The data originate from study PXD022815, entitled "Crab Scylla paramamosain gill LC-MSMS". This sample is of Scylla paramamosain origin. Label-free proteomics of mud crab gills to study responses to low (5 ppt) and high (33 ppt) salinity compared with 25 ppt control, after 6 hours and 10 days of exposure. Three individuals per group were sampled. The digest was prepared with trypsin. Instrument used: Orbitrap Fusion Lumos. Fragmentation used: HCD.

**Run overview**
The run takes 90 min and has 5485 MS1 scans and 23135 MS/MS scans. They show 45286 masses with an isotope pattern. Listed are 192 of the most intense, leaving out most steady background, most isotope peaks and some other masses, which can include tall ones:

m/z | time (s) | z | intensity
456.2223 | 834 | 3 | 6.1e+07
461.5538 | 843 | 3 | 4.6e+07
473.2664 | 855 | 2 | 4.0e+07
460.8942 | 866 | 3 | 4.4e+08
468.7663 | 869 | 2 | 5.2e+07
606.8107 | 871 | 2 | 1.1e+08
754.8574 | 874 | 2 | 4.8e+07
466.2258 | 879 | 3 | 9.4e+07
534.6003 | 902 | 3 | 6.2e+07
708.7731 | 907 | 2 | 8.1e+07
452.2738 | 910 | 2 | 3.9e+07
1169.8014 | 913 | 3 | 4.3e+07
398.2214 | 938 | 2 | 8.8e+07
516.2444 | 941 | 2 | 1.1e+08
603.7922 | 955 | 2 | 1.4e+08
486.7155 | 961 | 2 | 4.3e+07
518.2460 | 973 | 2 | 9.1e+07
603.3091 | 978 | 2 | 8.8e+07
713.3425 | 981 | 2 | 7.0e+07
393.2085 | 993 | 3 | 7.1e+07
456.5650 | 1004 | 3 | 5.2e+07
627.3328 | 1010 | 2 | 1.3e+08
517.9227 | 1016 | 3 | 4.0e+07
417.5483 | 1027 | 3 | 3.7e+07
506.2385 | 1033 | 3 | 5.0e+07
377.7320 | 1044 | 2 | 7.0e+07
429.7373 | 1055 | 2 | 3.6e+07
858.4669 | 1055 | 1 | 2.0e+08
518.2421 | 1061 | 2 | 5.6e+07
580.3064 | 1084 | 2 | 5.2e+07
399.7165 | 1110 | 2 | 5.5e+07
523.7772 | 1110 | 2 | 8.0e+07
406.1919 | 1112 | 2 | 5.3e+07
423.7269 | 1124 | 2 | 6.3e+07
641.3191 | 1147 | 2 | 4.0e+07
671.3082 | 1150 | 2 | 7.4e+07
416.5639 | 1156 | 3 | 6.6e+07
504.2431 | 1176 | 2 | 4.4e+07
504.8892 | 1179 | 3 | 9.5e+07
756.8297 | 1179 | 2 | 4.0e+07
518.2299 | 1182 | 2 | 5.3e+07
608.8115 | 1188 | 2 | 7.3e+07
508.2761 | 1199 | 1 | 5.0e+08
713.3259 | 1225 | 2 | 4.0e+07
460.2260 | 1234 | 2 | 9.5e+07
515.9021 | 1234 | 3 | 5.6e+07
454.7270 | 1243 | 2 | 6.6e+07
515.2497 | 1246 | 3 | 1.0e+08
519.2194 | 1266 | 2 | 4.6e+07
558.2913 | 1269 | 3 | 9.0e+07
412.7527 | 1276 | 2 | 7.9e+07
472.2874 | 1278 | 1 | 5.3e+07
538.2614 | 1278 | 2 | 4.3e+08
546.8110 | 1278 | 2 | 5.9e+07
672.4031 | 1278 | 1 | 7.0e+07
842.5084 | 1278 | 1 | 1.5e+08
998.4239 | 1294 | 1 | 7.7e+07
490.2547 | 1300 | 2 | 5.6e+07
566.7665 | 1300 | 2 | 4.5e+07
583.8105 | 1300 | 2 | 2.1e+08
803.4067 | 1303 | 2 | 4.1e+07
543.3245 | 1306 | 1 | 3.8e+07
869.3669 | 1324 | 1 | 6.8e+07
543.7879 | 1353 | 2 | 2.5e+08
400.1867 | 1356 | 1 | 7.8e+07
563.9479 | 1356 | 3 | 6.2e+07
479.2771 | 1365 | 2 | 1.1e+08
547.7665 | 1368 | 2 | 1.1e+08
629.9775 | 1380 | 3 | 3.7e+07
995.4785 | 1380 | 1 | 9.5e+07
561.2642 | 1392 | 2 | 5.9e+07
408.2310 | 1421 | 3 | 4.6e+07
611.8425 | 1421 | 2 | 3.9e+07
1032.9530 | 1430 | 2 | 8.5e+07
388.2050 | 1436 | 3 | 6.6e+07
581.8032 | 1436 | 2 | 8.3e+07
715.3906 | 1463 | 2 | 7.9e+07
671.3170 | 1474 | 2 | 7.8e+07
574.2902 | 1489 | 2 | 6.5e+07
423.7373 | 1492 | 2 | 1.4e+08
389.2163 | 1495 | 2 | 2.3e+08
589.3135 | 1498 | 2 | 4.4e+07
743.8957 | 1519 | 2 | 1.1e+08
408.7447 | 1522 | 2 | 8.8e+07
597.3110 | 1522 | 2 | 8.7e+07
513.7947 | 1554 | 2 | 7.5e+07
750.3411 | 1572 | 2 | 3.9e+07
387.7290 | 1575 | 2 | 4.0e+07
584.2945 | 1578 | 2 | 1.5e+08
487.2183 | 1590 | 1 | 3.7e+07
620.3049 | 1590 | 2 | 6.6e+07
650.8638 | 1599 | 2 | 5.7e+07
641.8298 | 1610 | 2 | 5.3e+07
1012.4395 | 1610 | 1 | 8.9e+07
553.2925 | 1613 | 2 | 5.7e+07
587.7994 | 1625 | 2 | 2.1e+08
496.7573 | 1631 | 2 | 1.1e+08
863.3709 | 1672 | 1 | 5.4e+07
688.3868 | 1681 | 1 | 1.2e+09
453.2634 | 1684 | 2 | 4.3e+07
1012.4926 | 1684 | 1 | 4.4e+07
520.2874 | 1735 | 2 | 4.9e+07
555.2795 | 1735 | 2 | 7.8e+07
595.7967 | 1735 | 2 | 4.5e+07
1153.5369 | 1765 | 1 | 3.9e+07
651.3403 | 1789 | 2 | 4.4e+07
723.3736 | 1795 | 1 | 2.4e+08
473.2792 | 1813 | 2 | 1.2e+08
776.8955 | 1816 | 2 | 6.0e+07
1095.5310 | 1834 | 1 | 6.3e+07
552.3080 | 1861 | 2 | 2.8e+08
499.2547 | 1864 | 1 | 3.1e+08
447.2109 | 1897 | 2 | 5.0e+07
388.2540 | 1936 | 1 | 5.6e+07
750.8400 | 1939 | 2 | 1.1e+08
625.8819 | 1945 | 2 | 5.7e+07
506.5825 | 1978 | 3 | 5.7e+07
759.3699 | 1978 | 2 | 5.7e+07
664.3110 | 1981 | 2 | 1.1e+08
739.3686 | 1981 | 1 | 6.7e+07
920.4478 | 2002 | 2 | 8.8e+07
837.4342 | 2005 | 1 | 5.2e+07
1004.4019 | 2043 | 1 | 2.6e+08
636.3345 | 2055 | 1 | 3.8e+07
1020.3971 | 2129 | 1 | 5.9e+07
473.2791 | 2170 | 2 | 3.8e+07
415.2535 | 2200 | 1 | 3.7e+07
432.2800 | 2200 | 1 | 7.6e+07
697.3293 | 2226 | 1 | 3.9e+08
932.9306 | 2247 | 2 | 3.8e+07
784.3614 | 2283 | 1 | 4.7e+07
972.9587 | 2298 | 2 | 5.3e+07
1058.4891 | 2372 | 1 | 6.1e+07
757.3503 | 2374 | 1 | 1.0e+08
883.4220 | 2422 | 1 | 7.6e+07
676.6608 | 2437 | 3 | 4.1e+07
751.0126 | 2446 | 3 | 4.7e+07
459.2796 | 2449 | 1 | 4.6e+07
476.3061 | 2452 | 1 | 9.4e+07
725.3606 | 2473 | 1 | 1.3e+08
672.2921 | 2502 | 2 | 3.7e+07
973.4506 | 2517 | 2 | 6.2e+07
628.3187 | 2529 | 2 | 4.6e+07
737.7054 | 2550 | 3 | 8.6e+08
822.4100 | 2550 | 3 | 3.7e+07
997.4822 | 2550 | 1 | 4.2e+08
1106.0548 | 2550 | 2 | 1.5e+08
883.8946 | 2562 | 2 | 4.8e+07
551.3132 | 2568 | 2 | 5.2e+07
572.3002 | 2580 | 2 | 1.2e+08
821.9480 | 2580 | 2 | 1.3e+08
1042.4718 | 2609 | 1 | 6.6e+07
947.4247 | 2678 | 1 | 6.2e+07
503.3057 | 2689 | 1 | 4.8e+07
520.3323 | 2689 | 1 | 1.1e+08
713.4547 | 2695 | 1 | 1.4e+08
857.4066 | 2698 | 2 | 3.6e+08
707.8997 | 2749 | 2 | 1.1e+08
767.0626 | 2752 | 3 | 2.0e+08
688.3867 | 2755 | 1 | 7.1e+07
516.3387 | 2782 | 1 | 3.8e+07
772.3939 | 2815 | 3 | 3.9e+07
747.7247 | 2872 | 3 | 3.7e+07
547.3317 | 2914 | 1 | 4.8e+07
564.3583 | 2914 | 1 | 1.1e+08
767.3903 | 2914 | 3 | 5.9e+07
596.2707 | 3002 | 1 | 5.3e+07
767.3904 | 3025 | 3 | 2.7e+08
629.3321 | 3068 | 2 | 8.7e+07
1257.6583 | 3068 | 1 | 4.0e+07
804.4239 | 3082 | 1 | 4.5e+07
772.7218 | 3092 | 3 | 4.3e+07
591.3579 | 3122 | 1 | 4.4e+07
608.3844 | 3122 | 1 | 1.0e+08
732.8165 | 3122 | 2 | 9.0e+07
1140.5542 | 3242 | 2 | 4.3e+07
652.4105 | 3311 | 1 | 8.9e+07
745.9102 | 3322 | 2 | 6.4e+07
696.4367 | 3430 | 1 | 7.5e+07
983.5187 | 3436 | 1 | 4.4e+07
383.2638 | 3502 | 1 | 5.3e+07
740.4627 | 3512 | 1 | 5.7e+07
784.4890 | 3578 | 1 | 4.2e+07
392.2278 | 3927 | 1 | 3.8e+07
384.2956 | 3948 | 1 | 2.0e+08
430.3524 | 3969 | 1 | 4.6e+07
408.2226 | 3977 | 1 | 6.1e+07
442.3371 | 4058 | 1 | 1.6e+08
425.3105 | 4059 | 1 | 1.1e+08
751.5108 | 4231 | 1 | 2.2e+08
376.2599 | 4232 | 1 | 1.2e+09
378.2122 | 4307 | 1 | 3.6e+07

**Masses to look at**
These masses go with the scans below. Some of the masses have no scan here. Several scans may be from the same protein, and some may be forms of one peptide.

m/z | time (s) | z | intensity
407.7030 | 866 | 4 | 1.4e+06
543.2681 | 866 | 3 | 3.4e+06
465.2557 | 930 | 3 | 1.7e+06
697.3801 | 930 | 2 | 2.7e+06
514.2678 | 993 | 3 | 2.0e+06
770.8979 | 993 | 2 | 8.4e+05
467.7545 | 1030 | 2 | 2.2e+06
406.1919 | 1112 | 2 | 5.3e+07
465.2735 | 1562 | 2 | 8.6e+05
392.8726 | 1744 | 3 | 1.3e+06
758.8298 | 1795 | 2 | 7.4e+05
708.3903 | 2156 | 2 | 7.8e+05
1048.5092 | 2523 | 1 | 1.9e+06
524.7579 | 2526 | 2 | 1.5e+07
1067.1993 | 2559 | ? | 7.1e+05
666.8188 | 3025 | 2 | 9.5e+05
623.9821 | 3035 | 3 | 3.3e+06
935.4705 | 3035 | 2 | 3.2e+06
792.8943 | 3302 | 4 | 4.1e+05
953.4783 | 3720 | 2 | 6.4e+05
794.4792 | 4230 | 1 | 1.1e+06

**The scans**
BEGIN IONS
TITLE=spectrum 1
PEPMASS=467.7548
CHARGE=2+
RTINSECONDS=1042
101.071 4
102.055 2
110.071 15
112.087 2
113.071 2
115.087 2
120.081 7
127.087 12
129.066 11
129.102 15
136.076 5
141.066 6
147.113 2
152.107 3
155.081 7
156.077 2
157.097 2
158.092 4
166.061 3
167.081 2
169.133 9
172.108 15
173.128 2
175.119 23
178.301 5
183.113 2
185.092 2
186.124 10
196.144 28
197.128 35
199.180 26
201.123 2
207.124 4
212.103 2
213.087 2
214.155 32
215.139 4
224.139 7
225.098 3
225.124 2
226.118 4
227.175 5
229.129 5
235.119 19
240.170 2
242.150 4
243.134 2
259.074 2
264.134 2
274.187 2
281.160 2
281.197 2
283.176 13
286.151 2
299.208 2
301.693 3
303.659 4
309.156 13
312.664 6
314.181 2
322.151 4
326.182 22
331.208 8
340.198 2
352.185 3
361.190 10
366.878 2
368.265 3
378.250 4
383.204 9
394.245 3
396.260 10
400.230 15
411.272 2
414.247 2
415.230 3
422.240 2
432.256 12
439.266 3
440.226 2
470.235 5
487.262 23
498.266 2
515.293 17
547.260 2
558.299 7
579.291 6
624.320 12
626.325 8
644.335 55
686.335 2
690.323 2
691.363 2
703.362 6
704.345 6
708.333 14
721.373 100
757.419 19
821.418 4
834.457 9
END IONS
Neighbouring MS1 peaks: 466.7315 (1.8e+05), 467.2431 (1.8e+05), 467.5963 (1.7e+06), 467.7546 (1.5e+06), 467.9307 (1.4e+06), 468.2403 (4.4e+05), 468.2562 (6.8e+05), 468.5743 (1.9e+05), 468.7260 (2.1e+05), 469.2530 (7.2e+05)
Fragment matches: 102.055 -> imm. E, 112.087 -> imm. R-NH3, 158.092 -> y1-NH3, 175.119 -> y1, 199.180 -> a2, 227.175 -> b2, 274.187 -> y2, 314.181 -> y3-NH3, 331.208 -> y3, 414.247 -> y4-H2O, 415.230 -> y4-NH3, 432.256 -> y4, 515.293 -> y5-CH4SO, 579.291 -> y5, 644.335 -> y6-CH4SO, 690.323 -> y6-H2O, 708.333 -> y6, 757.419 -> y7-CH4SO, 821.418 -> y7
Possible identities:
  LLEM(+15.99)TGVR - 90%

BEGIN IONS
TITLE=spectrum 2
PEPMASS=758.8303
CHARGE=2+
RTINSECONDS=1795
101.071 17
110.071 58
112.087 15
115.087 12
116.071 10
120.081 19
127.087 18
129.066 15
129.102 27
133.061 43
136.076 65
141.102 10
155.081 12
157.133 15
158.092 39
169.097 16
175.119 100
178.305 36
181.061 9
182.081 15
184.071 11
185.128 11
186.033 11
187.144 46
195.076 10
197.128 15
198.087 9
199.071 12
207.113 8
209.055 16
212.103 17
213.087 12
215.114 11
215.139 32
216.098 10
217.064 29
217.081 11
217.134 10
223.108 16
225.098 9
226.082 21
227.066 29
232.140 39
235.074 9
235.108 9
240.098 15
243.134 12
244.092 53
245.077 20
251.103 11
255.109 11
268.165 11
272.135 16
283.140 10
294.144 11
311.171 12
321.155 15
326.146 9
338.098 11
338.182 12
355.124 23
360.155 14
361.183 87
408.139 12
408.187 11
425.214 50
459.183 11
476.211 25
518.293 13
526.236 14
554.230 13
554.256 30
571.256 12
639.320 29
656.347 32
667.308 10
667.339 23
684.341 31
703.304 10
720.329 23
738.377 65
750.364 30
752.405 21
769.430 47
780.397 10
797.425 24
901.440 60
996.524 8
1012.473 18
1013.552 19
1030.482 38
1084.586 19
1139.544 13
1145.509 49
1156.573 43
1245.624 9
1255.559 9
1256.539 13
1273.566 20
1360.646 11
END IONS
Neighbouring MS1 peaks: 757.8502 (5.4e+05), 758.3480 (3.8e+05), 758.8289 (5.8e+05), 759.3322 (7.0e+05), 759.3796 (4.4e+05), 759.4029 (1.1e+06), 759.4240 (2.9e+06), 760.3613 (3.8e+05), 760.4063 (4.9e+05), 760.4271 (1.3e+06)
Fragment matches: 101.071 -> imm. Q, 112.087 -> imm. R-NH3, 136.076 -> imm. Y, 158.092 -> y1-NH3, 175.119 -> y1, 216.098 -> a2, 226.082 -> b2-H2O, 227.066 -> b2-NH3, 244.092 -> b2, 321.155 -> y2-NH3, 338.182 -> y2, 355.124 -> b3-NH3, 361.183 -> y6-NH3++, 408.139 -> internal DEY, 408.187 -> y3-NH3, 425.214 -> y3, 554.256 -> y4, 667.339 -> y5, 738.377 -> y6, 901.440 -> y7, 1012.473 -> y8-H2O, 1030.482 -> y8, 1145.509 -> y9, 1255.559 -> y10-H2O, 1256.539 -> y10-NH3, 1273.566 -> y10
Possible identities:
  DQQDEYALESYR - 99%

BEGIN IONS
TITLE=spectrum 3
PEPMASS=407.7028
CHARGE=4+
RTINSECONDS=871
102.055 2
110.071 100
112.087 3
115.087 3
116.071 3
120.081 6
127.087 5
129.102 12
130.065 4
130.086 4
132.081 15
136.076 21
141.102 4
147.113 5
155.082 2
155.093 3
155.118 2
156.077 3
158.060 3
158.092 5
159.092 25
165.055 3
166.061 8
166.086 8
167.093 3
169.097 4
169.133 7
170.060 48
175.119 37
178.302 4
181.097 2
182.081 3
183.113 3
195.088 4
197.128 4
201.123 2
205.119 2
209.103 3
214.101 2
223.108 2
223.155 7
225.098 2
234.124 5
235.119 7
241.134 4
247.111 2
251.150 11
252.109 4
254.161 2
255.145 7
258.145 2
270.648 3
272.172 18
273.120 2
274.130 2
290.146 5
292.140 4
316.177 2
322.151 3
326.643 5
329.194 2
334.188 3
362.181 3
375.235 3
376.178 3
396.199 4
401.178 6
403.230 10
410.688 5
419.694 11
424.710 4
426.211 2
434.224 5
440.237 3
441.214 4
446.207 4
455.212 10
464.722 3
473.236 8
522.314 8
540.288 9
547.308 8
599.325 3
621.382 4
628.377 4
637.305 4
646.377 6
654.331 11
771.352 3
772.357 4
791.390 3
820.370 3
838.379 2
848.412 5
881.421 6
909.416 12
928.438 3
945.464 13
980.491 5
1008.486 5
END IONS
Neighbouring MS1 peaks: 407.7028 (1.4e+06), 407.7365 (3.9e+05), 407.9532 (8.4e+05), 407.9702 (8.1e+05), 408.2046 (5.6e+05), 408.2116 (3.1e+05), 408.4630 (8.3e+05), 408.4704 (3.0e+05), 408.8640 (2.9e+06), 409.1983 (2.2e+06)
Fragment matches: 110.071 -> imm. H, 112.087 -> imm. R-NH3, 158.092 -> y1-NH3, 159.092 -> imm. W, 175.119 -> y1, 270.648 -> y4++, 273.120 -> y2-NH3, 290.146 -> y2, 292.140 -> internal HPG, 396.199 -> y6++, 403.230 -> y3, 424.710 -> y7++, 464.722 -> y8-NH3++, 473.236 -> y8++, 540.288 -> y4, 637.305 -> y5-NH3, 654.331 -> y5, 791.390 -> y6, 848.412 -> y7, 928.438 -> y8-NH3, 945.464 -> y8
Possible identities:
  WVM(+15.99)LHPGHNHLDR - 99%

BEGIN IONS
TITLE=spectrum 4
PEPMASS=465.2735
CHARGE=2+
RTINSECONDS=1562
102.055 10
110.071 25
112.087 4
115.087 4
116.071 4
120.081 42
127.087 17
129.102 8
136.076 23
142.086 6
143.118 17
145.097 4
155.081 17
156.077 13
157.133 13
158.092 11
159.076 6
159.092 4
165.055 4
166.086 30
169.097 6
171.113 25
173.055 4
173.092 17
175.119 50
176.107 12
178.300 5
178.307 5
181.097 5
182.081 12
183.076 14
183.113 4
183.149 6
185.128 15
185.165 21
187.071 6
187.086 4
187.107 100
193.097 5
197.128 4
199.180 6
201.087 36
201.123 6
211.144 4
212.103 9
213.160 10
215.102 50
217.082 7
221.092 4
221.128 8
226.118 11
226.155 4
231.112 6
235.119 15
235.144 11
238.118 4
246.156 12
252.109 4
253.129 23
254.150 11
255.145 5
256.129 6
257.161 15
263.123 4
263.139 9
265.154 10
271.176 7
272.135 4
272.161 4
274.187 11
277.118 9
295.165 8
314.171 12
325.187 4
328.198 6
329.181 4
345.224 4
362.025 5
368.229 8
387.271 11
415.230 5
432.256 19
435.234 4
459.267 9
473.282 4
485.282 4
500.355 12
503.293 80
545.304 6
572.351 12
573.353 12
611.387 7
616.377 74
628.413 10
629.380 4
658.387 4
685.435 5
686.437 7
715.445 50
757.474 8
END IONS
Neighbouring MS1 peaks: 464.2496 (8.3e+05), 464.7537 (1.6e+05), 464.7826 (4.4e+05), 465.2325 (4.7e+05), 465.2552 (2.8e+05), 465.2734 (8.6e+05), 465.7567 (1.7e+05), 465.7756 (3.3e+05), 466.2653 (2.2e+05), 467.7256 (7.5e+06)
Fragment matches: 112.087 -> imm. R-NH3, 158.092 -> y1-NH3, 175.119 -> y1, 187.107 -> a2, 215.102 -> b2, 254.150 -> internal IAS-H2O, 257.161 -> y2-NH3, 272.161 -> internal IAS, 274.187 -> y2, 314.171 -> b3, 328.198 -> y3-NH3, 329.181 -> internal ASAV, 345.224 -> y3, 415.230 -> y4-NH3, 432.256 -> y4, 485.282 -> y5-H2O, 503.293 -> y5, 616.377 -> y6, 715.445 -> y7
Possible identities:
  DVVIASAVR - 99%

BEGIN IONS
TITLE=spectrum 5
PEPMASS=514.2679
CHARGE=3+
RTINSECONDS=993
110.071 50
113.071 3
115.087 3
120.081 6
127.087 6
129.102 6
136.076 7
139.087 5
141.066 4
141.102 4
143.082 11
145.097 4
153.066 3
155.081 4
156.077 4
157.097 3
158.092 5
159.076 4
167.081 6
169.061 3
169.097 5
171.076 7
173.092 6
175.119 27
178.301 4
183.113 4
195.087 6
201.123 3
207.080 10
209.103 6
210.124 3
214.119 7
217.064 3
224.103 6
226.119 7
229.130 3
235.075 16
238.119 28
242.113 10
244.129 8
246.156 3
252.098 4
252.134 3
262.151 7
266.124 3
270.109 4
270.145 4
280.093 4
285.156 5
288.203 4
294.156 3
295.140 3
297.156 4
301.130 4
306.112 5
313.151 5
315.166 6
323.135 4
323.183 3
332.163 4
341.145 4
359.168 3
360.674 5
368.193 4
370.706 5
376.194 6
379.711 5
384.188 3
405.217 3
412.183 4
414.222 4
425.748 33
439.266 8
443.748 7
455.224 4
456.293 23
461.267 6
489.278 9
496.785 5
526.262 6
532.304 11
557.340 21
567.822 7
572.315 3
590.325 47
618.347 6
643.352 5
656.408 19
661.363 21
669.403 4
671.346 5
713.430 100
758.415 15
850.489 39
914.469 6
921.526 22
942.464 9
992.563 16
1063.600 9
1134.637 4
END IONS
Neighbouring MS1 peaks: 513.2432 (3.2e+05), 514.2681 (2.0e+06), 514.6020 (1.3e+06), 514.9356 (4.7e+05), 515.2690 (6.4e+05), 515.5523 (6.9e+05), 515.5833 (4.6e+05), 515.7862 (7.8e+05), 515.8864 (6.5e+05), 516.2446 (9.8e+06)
Fragment matches: 110.071 -> imm. H, 115.087 -> internal AA-CO, 129.102 -> internal GV-CO, 141.066 -> internal SA-H2O, 143.082 -> internal AA, 145.097 -> internal AT-CO, 155.081 -> internal AT-H2O, 157.097 -> internal GV, 158.092 -> y1-NH3, 159.076 -> internal SA, 171.076 -> b2-CH4SO, 173.092 -> internal AT, 175.119 -> y1, 183.113 -> internal VT-H2O, 195.087 -> internal HG, 201.123 -> internal VT, 207.080 -> a2, 209.103 -> internal AH, 214.119 -> internal AAA, 217.064 -> b2-H2O, 226.119 -> internal ATA-H2O, 229.130 -> y2-NH3, 235.075 -> b2, 242.113 -> b3-CH4SO, 244.129 -> internal ATA, 246.156 -> y2, 266.124 -> internal AHG, 285.156 -> internal AAAA, 294.156 -> internal HGV, 306.112 -> b3, 315.166 -> internal ATAA, 425.748 -> y8++, 439.266 -> y4-NH3, 456.293 -> y4, 461.267 -> y9++, 496.785 -> y10++, 532.304 -> y11++, 557.340 -> y5, 567.822 -> y12++, 618.347 -> y13++, 656.408 -> y6, 713.430 -> y7, 850.489 -> y8, 921.526 -> y9, 992.563 -> y10, 1063.600 -> y11, 1134.637 -> y12
Possible identities:
  M(+15.99)SATAAAAHGVTPLAR - 99%

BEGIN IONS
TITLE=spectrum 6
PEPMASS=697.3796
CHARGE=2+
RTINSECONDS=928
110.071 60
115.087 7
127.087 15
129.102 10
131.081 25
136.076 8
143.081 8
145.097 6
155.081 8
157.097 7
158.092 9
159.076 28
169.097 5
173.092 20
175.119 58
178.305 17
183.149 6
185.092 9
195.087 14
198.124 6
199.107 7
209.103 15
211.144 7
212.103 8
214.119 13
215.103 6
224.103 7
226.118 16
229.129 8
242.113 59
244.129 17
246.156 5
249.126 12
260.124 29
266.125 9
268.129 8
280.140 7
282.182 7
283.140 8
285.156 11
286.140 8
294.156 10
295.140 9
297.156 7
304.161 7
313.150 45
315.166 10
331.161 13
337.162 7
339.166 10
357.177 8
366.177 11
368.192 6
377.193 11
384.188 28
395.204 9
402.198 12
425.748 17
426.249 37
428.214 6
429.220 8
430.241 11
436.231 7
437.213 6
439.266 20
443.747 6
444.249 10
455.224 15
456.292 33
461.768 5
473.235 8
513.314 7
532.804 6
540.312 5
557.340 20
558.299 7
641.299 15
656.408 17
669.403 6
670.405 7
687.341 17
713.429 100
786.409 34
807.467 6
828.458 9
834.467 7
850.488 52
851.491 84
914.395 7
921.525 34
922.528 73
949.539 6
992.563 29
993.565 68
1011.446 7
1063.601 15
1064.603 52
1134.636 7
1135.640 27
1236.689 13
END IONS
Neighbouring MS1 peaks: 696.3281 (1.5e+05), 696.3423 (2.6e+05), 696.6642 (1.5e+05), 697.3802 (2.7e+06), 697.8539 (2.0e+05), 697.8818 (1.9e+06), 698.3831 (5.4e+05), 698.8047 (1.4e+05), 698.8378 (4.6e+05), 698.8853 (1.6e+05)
Against scan 5, this peptide measures about 147.04 Da lighter. The peaks in common include scan 5's y6, y7, y8, y8++, y9, y10, y11 and y12. Shifted by that mass: that scan's b3 to 159.076 (b2 here).
Fragment matches: 110.071 -> imm. H, 115.087 -> internal AA-CO, 129.102 -> internal GV-CO, 131.081 -> a2, 143.081 -> internal AA, 145.097 -> internal AT-CO, 155.081 -> internal AT-H2O, 157.097 -> internal GV, 158.092 -> y1-NH3, 159.076 -> b2, 173.092 -> internal AT, 175.119 -> y1, 183.149 -> internal PL-CO, 195.087 -> internal HG, 199.107 -> internal TP, 209.103 -> internal AH, 211.144 -> internal PL, 214.119 -> internal AAA, 226.118 -> internal ATA-H2O, 229.129 -> y2-NH3, 242.113 -> b3-H2O, 244.129 -> internal ATA, 246.156 -> y2, 260.124 -> b3, 266.125 -> internal AHG, 280.140 -> internal AAH, 282.182 -> internal PLA, 285.156 -> internal AAAA, 294.156 -> internal HGV, 313.150 -> b4-H2O, 315.166 -> internal ATAA, 331.161 -> b4, 337.162 -> internal AAHG, 384.188 -> b5-H2O, 395.204 -> internal HGVT, 402.198 -> b5, 425.748 -> y8++, 439.266 -> y4-NH3, 455.224 -> b6-H2O, 456.292 -> y4, 473.235 -> b6, 540.312 -> y5-NH3, 557.340 -> y5, 656.408 -> y6, 713.429 -> y7, 850.488 -> y8, 921.525 -> y9, 992.563 -> y10, 1063.601 -> y11, 1134.636 -> y12
Possible identities:
  SATAAAAHGVTPLAR - 99%

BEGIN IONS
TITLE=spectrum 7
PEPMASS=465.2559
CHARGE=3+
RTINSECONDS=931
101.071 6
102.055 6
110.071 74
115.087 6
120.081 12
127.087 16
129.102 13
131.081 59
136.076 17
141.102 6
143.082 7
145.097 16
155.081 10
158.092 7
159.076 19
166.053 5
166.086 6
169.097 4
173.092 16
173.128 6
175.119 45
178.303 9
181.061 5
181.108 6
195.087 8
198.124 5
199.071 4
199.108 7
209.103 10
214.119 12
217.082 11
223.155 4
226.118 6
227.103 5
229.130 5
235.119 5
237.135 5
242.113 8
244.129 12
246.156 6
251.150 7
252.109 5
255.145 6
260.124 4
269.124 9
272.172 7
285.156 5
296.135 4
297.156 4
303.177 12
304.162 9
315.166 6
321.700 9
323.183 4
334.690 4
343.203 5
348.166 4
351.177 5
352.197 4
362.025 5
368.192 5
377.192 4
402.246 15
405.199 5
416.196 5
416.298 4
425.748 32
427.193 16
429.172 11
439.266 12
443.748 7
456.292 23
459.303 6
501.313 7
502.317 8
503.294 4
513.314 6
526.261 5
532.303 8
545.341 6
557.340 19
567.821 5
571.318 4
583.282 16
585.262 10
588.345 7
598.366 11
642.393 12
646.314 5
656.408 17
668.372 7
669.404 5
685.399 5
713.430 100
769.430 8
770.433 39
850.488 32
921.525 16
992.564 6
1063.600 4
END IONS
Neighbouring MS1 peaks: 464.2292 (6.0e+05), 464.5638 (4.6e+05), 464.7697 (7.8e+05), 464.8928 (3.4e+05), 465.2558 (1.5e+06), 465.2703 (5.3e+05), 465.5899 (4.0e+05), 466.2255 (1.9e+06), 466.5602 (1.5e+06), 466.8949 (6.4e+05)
Same neutral mass as scan 6, at another charge and at about the same time. Recurring here: that scan's y5, y6, y7, y8, y8++, y9, y10 and y11.
Fragment matches: 110.071 -> imm. H, 115.087 -> internal AA-CO, 131.081 -> a2, 143.082 -> internal AA, 145.097 -> internal AT-CO, 155.081 -> internal AT-H2O, 158.092 -> y1-NH3, 159.076 -> b2, 173.092 -> internal AT, 175.119 -> y1, 181.108 -> internal AH-CO, 195.087 -> internal HG, 199.108 -> internal TP, 209.103 -> internal AH, 214.119 -> internal AAA, 226.118 -> internal ATA-H2O, 229.130 -> y2-NH3, 242.113 -> b3-H2O, 244.129 -> internal ATA, 246.156 -> y2, 260.124 -> b3, 285.156 -> internal AAAA, 315.166 -> internal ATAA, 351.177 -> internal AAAH, 425.748 -> y8++, 439.266 -> y4-NH3, 456.292 -> y4, 526.261 -> b7-H2O, 532.303 -> y11++, 557.340 -> y5, 567.821 -> y12++, 656.408 -> y6, 713.430 -> y7, 850.488 -> y8, 921.525 -> y9, 992.564 -> y10, 1063.600 -> y11
Possible identities:
  SATAAAAHGVTPLAR - 99%

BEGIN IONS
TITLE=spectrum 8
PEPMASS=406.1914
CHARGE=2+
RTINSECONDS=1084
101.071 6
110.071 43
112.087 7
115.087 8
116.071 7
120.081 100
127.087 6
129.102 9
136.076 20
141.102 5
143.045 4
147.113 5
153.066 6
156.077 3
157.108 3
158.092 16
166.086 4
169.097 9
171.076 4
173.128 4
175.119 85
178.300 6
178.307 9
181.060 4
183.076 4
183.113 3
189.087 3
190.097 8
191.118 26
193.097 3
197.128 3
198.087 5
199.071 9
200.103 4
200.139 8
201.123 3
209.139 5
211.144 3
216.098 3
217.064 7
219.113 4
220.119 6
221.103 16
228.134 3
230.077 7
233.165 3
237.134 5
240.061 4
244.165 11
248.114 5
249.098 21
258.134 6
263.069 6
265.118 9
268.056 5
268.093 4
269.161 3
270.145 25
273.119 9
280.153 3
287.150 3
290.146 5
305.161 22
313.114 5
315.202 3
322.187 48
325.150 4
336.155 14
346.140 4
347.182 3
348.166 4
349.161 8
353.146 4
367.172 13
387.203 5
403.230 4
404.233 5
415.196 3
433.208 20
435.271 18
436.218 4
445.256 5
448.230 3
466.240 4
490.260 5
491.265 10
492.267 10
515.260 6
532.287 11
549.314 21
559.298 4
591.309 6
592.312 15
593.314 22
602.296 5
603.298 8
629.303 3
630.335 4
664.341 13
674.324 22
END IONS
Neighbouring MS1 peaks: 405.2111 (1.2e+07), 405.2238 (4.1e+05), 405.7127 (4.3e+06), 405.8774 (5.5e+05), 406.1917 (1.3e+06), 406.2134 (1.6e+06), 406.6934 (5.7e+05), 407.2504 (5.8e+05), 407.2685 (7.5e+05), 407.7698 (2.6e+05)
Fragment matches: 112.087 -> imm. R-NH3, 120.081 -> imm. F, 157.108 -> y1-H2O, 158.092 -> y1-NH3, 175.119 -> y1, 305.161 -> y2-NH3, 322.187 -> y2, 346.140 -> b3, 448.230 -> y4-H2O, 466.240 -> y4
Possible identities:
  TPM(+15.99)GSFR - 80%
  another sequence or form - 20%

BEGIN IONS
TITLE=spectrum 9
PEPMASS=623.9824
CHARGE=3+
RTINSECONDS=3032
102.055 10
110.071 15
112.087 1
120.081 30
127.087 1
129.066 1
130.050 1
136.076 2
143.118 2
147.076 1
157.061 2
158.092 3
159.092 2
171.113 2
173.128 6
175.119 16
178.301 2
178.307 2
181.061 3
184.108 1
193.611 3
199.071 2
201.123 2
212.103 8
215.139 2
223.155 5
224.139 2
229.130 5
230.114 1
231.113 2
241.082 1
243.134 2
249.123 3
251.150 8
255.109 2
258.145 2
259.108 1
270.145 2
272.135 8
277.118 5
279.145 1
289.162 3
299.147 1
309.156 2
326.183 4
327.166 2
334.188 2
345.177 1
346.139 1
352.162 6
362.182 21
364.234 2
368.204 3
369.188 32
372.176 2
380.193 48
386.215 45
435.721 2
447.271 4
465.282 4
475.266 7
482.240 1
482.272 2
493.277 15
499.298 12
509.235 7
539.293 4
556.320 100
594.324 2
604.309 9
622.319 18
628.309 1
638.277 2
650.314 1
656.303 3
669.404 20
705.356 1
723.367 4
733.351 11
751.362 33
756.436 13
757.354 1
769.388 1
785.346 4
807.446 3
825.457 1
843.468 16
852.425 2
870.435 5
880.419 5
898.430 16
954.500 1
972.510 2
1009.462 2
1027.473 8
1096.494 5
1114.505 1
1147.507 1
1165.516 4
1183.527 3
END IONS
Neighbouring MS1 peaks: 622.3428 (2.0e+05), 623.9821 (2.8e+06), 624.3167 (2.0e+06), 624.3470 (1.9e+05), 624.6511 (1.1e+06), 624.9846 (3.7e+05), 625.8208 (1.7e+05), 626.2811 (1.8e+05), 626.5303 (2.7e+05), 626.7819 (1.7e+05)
Fragment matches: 102.055 -> a1, 110.071 -> imm. H, 112.087 -> imm. R-NH3, 120.081 -> imm. F, 143.118 -> internal LG-CO, 158.092 -> y1-NH3, 171.113 -> internal LG, 173.128 -> internal SL-CO, 175.119 -> y1, 184.108 -> internal PN-CO, 193.611 -> y3++, 201.123 -> internal SL, 212.103 -> internal PN, 215.139 -> a2, 223.155 -> internal LH-CO, 243.134 -> b2, 249.123 -> internal EF-CO, 251.150 -> internal LH, 258.145 -> internal SLG, 259.108 -> internal EF-H2O, 272.135 -> y2-NH3, 277.118 -> internal EF, 289.162 -> y2, 345.177 -> internal SSLG, 362.182 -> b3-H2O, 364.234 -> internal LHI, 368.204 -> y3-H2O, 369.188 -> y3-NH3, 372.176 -> internal IEE, 380.193 -> b3, 386.215 -> y3, 465.282 -> a4, 475.266 -> b4-H2O, 482.272 -> y4-NH3, 493.277 -> b4, 499.298 -> y4, 509.235 -> internal HIEE, 539.293 -> y5-NH3, 556.320 -> y5, 594.324 -> a5, 604.309 -> b5-H2O, 622.319 -> b5, 669.404 -> y6, 723.367 -> a6, 733.351 -> b6-H2O, 751.362 -> b6, 756.436 -> y7, 825.457 -> y8-H2O, 843.468 -> y8, 870.435 -> a7, 880.419 -> b7-H2O, 898.430 -> b7, 954.500 -> y9-H2O, 972.510 -> y9, 1009.462 -> b8-H2O, 1027.473 -> b8, 1096.494 -> b9-H2O, 1114.505 -> b9, 1183.527 -> b10-H2O
Possible identities:
  ELHIEEFESSLGLPNR - 99%

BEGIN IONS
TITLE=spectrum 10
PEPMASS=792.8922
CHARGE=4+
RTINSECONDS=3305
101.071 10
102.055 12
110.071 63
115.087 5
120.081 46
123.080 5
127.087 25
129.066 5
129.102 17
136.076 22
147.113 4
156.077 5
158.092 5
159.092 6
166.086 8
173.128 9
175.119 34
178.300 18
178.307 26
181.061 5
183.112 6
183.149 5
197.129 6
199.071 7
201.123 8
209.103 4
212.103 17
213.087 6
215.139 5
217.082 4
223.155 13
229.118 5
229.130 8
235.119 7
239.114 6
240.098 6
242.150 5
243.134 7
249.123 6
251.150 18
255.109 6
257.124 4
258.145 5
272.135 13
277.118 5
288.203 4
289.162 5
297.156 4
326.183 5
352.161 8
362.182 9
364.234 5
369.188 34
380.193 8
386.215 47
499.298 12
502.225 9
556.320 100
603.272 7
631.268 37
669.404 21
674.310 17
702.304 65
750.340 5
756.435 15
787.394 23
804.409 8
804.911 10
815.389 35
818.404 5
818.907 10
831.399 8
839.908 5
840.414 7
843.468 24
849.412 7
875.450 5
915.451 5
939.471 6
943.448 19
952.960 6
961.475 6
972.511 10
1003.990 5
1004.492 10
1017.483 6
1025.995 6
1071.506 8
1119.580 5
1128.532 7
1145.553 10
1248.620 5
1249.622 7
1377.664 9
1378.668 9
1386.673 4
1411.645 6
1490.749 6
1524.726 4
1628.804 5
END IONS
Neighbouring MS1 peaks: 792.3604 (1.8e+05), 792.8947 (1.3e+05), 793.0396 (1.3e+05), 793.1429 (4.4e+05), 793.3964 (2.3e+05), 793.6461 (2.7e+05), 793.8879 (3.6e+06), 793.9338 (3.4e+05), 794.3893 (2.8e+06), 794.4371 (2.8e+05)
Fragment matches: nothing assigned
Possible identities: none found

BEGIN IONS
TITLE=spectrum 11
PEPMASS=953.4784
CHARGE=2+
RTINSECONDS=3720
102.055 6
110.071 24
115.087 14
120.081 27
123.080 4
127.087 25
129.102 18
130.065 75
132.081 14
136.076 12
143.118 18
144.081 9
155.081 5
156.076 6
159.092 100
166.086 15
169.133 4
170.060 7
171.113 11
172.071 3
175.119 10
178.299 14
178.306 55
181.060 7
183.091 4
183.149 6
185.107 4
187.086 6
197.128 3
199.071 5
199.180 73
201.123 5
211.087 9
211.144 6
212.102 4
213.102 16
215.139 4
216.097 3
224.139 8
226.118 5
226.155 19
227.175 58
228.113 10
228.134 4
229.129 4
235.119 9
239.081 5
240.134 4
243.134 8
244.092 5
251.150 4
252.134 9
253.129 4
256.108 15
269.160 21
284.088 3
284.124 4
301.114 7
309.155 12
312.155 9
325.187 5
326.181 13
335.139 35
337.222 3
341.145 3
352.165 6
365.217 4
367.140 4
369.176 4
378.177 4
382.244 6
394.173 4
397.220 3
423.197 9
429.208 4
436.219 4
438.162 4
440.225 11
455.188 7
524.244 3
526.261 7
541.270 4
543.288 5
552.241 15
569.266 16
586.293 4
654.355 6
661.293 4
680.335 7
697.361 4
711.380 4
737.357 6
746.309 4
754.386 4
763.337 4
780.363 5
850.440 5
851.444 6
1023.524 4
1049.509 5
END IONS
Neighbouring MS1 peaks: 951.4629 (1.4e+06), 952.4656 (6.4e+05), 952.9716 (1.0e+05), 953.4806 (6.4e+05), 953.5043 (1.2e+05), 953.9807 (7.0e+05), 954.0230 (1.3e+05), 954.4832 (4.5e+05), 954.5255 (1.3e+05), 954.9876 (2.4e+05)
Fragment matches: nothing assigned
Possible identities: none found

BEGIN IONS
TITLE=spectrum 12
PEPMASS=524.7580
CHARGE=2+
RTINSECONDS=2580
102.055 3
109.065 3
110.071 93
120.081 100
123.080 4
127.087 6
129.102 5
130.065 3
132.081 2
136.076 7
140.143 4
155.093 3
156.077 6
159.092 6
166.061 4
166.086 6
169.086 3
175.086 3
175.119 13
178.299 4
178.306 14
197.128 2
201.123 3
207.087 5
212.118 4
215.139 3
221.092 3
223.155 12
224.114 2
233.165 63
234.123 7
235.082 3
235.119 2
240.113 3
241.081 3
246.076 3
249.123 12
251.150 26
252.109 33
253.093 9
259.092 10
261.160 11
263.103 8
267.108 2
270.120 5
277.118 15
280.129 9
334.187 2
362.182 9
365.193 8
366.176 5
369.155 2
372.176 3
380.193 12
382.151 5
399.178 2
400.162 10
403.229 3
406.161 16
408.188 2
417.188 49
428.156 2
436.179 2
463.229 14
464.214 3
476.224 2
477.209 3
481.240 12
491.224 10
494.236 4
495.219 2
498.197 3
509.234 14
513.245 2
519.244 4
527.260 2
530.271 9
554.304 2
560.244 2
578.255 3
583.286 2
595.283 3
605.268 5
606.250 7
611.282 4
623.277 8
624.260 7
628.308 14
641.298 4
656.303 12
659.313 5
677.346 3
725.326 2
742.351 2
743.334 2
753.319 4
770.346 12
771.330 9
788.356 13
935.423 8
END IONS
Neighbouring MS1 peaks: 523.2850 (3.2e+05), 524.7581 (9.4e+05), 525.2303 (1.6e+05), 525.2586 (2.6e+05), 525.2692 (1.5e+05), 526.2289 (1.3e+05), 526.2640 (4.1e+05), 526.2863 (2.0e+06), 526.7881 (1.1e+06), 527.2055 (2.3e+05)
Fragment matches: 102.055 -> imm. E, 110.071 -> imm. H, 120.081 -> imm. F, 166.086 -> y1, 223.155 -> internal LH-CO, 224.114 -> internal HN-CO, 233.165 -> a2, 241.081 -> internal EE-H2O, 249.123 -> internal FE-CO, 251.150 -> internal LH, 252.109 -> internal HN, 259.092 -> internal EE, 261.160 -> b2, 263.103 -> y2-NH3, 277.118 -> internal FE, 280.129 -> y2, 362.182 -> internal ELH-H2O, 365.193 -> internal LHN, 372.176 -> internal EEL, 380.193 -> internal ELH, 399.178 -> y3-H2O, 400.162 -> y3-NH3, 406.161 -> internal FEE, 417.188 -> y3, 494.236 -> internal ELHN, 509.234 -> internal EELH, 513.245 -> y4-NH3, 519.244 -> b4, 530.271 -> y4, 641.298 -> y5-H2O, 659.313 -> y5, 770.346 -> y6-H2O, 771.330 -> y6-NH3, 788.356 -> y6, 935.423 -> y7
Possible identities:
  IFEELHNF - 99%

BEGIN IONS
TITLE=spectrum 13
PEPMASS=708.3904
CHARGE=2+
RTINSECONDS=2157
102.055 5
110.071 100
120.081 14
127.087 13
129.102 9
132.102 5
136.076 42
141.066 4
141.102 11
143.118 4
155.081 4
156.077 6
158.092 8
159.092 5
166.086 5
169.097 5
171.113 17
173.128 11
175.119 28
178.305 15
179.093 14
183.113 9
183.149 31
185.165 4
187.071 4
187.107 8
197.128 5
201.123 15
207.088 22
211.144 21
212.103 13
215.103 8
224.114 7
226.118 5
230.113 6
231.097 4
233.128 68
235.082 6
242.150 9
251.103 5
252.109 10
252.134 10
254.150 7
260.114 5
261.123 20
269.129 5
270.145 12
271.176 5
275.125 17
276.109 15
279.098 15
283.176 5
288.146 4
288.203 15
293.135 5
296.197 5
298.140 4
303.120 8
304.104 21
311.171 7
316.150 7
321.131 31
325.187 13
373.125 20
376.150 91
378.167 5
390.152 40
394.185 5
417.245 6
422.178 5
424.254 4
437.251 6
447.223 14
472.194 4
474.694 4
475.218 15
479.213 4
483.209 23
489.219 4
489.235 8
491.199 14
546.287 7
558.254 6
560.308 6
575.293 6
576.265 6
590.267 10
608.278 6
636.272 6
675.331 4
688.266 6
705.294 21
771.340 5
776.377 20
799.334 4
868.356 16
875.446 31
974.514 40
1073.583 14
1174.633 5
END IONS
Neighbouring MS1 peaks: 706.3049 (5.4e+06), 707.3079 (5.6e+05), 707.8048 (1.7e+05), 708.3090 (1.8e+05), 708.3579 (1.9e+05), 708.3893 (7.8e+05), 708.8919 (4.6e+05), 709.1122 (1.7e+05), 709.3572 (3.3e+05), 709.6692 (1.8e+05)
Fragment matches: 102.055 -> imm. E, 143.118 -> a2, 158.092 -> y1-NH3, 171.113 -> b2, 175.119 -> y1, 242.150 -> b3, 271.176 -> y2-NH3, 288.203 -> y2, 325.187 -> b4-H2O, 417.245 -> y3, 424.254 -> b5-H2O, 546.287 -> y4, 675.331 -> y5, 776.377 -> y6, 875.446 -> y7, 974.514 -> y8, 1073.583 -> y9, 1174.633 -> y10
Possible identities:
  LGATVVVTEEELR - 99%

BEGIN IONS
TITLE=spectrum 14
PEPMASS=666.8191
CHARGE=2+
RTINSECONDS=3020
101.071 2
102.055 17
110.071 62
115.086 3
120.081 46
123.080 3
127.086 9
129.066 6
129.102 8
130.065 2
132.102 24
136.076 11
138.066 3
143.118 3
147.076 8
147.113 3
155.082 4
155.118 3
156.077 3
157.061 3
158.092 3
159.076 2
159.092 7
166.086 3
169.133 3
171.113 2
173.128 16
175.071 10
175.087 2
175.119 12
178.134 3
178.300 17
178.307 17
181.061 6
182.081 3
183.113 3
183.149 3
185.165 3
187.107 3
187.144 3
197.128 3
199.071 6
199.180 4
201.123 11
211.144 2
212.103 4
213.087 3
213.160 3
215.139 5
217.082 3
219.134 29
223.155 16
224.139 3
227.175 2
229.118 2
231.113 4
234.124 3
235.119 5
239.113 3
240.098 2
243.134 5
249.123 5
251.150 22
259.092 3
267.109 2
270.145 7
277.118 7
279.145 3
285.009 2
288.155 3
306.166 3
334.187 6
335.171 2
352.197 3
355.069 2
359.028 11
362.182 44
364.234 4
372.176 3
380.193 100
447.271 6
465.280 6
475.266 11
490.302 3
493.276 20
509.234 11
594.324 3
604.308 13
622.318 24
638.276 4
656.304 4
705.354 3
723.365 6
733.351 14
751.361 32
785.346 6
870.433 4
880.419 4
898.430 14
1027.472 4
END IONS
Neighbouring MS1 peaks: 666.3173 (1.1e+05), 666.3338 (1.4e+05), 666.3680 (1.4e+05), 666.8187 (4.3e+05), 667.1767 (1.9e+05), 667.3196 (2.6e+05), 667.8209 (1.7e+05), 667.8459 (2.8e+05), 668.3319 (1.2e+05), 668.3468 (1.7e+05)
Against scan 9, this peptide measures about 537.30 Da lighter. Shared peaks include scan 9's b2, b3, b4, b5, b6, b7 and b8. Shifted by that mass: scan 9's y6 to 132.102 (y1 here), y7 to 219.134 (y2 here), y8 to 306.166 (y3 here).
Fragment matches: 102.055 -> a1, 110.071 -> imm. H, 120.081 -> imm. F, 132.102 -> y1, 147.076 -> internal SS-CO, 157.061 -> internal SS-H2O, 175.071 -> internal SS, 199.071 -> internal ES-H2O, 201.123 -> y2-H2O, 215.139 -> a2, 217.082 -> internal ES, 219.134 -> y2, 223.155 -> internal LH-CO, 243.134 -> b2, 249.123 -> internal EF-CO, 251.150 -> internal LH, 259.092 -> internal EE, 277.118 -> internal EF, 288.155 -> y3-H2O, 306.166 -> y3, 352.197 -> a3, 362.182 -> b3-H2O, 364.234 -> internal LHI, 372.176 -> internal IEE, 380.193 -> b3, 465.280 -> a4, 475.266 -> b4-H2O, 493.276 -> b4, 509.234 -> internal HIEE, 594.324 -> a5, 604.308 -> b5-H2O, 622.318 -> b5, 723.365 -> a6, 733.351 -> b6-H2O, 751.361 -> b6, 870.433 -> a7, 880.419 -> b7-H2O, 898.430 -> b7, 1027.472 -> b8
Possible identities:
  ELHIEEFESSL - 99%

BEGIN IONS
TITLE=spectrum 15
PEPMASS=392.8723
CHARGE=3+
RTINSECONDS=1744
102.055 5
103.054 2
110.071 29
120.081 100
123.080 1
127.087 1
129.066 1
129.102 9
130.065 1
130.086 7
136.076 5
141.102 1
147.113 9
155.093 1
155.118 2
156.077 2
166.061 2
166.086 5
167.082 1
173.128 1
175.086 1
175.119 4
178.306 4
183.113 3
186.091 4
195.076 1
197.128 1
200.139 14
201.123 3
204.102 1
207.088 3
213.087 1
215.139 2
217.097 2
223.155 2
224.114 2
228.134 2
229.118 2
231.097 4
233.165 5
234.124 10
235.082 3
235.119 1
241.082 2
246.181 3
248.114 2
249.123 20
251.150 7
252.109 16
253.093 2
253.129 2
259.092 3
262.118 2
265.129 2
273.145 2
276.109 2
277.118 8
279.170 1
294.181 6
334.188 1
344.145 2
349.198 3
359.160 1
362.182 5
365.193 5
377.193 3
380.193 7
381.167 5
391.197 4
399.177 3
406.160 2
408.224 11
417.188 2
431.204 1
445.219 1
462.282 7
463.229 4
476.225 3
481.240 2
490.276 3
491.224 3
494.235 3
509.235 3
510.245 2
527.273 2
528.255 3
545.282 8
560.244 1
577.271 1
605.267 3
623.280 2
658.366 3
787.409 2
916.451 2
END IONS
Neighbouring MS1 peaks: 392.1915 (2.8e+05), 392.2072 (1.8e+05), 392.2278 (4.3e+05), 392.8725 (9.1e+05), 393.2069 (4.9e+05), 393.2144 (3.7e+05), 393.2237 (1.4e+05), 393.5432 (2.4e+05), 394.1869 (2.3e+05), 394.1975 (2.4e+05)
Compared with scan 12, this peptide measures about 128.09 Da heavier. Moved by the same mass: scan 12's y1 to 294.181 (y2 here), y2 to 408.224 (y3 here), y3 to 545.282 (y4 here), y4 to 658.366 (y5 here), y5 to 787.409 (y6 here).
Fragment matches: 102.055 -> imm. E, 110.071 -> imm. H, 120.081 -> imm. F, 129.102 -> y1-H2O, 130.086 -> y1-NH3, 147.113 -> y1, 223.155 -> internal LH-CO, 224.114 -> internal HN-CO, 231.097 -> internal EE-CO, 233.165 -> a2, 234.124 -> internal NF-CO, 241.082 -> internal EE-H2O, 249.123 -> internal FE-CO, 251.150 -> internal LH, 252.109 -> internal HN, 259.092 -> internal EE, 262.118 -> internal NF, 273.145 -> y4++, 277.118 -> internal FE, 294.181 -> y2, 362.182 -> internal ELH-H2O, 365.193 -> internal LHN, 380.193 -> internal ELH, 391.197 -> y3-NH3, 399.177 -> internal HNF, 406.160 -> internal FEE, 408.224 -> y3, 494.235 -> internal ELHN, 509.235 -> internal EELH, 527.273 -> y4-H2O, 528.255 -> y4-NH3, 545.282 -> y4, 658.366 -> y5, 787.409 -> y6, 916.451 -> y7
Possible identities:
  IFEELHNFK - 99%

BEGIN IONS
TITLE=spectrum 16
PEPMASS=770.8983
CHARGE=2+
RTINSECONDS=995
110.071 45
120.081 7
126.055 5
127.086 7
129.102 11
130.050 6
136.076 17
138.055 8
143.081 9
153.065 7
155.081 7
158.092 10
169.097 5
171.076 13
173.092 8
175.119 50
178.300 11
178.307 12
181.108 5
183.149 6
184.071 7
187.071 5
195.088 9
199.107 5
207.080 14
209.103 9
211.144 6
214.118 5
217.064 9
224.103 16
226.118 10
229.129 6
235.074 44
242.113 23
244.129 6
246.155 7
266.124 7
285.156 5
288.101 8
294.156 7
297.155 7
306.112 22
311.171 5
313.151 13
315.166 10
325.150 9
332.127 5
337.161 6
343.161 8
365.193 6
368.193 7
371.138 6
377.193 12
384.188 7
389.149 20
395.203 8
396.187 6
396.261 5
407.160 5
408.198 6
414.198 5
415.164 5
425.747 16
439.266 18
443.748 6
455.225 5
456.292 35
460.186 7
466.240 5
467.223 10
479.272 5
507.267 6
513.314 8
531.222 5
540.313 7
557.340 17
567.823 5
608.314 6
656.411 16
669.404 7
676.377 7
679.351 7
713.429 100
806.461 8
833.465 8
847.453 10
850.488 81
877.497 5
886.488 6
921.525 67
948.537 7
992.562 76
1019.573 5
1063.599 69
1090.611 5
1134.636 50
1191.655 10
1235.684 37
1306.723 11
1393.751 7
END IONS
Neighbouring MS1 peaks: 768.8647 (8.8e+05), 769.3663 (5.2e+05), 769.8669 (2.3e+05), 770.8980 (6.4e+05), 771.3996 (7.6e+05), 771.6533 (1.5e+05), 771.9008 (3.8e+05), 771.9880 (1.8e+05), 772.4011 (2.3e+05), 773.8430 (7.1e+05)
Same neutral mass as scan 5, at another charge and at about the same time. Shared peaks include that scan's y7, y8, y8++, y9, y10, y11, y12 and y12++.
Fragment matches: 110.071 -> imm. H, 143.081 -> internal AA, 155.081 -> internal AT-H2O, 158.092 -> y1-NH3, 171.076 -> b2-CH4SO, 173.092 -> internal AT, 175.119 -> y1, 181.108 -> internal AH-CO, 183.149 -> internal PL-CO, 195.088 -> internal HG, 199.107 -> internal TP, 207.080 -> a2, 209.103 -> internal AH, 211.144 -> internal PL, 214.118 -> internal AAA, 217.064 -> b2-H2O, 226.118 -> internal ATA-H2O, 229.129 -> y2-NH3, 235.074 -> b2, 242.113 -> b3-CH4SO, 244.129 -> internal ATA, 246.155 -> y2, 266.124 -> internal AHG, 285.156 -> internal AAAA, 288.101 -> b3-H2O, 294.156 -> internal HGV, 306.112 -> b3, 315.166 -> internal ATAA, 337.161 -> internal AAHG, 343.161 -> b4-CH4SO, 365.193 -> internal AHGV, 389.149 -> b4-H2O, 395.203 -> internal HGVT, 407.160 -> b4, 414.198 -> b5-CH4SO, 425.747 -> y8++, 439.266 -> y4-NH3, 456.292 -> y4, 460.186 -> b5-H2O, 531.222 -> b6-H2O, 540.313 -> y5-NH3, 557.340 -> y5, 567.823 -> y12++, 656.411 -> y6, 713.429 -> y7, 833.465 -> y8-NH3, 850.488 -> y8, 921.525 -> y9, 992.562 -> y10, 1063.599 -> y11, 1134.636 -> y12, 1235.684 -> y13, 1306.723 -> y14, 1393.751 -> y15
Possible identities:
  M(+15.99)SATAAAAHGVTPLAR - 99%

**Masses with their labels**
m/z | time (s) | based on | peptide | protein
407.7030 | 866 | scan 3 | WVM(+15.99)LHPGHNHLDR | Tyrosinase copper-binding domain-containing protein (A0AAW0T520)
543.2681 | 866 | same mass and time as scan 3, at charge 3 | WVM(+15.99)LHPGHNHLDR | Tyrosinase copper-binding domain-containing protein (A0AAW0T520)
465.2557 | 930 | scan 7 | SATAAAAHGVTPLAR | acetyl-CoA C-acetyltransferase (A0AAW0STC3)
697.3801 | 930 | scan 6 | SATAAAAHGVTPLAR | acetyl-CoA C-acetyltransferase (A0AAW0STC3)
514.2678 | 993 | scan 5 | M(+15.99)SATAAAAHGVTPLAR | acetyl-CoA C-acetyltransferase (A0AAW0STC3)
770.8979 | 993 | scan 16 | M(+15.99)SATAAAAHGVTPLAR | acetyl-CoA C-acetyltransferase (A0AAW0STC3)
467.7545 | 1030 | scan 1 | LLEM(+15.99)TGVR | acetyl-CoA C-acetyltransferase (A0AAW0STC3)
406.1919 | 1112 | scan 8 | TPM(+15.99)GSFR (uncertain) | acetyl-CoA C-acetyltransferase (A0AAW0STC3), if the peptide is right
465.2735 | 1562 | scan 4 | DVVIASAVR | acetyl-CoA C-acetyltransferase (A0AAW0STC3)
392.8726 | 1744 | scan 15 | IFEELHNFK | Tyrosinase copper-binding domain-containing protein (A0AAW0T520)
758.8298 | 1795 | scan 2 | DQQDEYALESYR | acetyl-CoA C-acetyltransferase (A0AAW0STC3)
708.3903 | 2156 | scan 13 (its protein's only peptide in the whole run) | LGATVVVTEEELR | Enoyl-[acyl-carrier-protein] reductase, mitochondrial (A0AAW0TE39) (rests on one peptide)
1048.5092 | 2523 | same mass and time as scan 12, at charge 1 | IFEELHNF | Tyrosinase copper-binding domain-containing protein (A0AAW0T520)
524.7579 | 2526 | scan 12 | IFEELHNF | Tyrosinase copper-binding domain-containing protein (A0AAW0T520)
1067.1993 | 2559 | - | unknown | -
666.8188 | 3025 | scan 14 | ELHIEEFESSL | Tyrosinase copper-binding domain-containing protein (A0AAW0T520)
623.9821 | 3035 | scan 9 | ELHIEEFESSLGLPNR | Tyrosinase copper-binding domain-containing protein (A0AAW0T520)
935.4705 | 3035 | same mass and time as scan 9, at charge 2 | ELHIEEFESSLGLPNR | Tyrosinase copper-binding domain-containing protein (A0AAW0T520)
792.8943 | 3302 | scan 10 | unknown | -
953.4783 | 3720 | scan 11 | unknown | -
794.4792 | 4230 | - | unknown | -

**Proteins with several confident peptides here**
- Scans 1, 2, 4, 5, 6, 7 and 16: 5 peptides of acetyl-CoA C-acetyltransferase (O3P69_011092, A0AAW0STC3). These scans cover residues 24-32, 192-203, 280-295 and 320-327 of its 507 residues. Scan 8 may belong here too.
- Scans 3, 9, 12, 14 and 15: 5 peptides of Tyrosinase copper-binding domain-containing protein (O3P69_015327, A0AAW0T520). These scans cover residues 526-538, 569-584 and 650-658 of its 668 residues.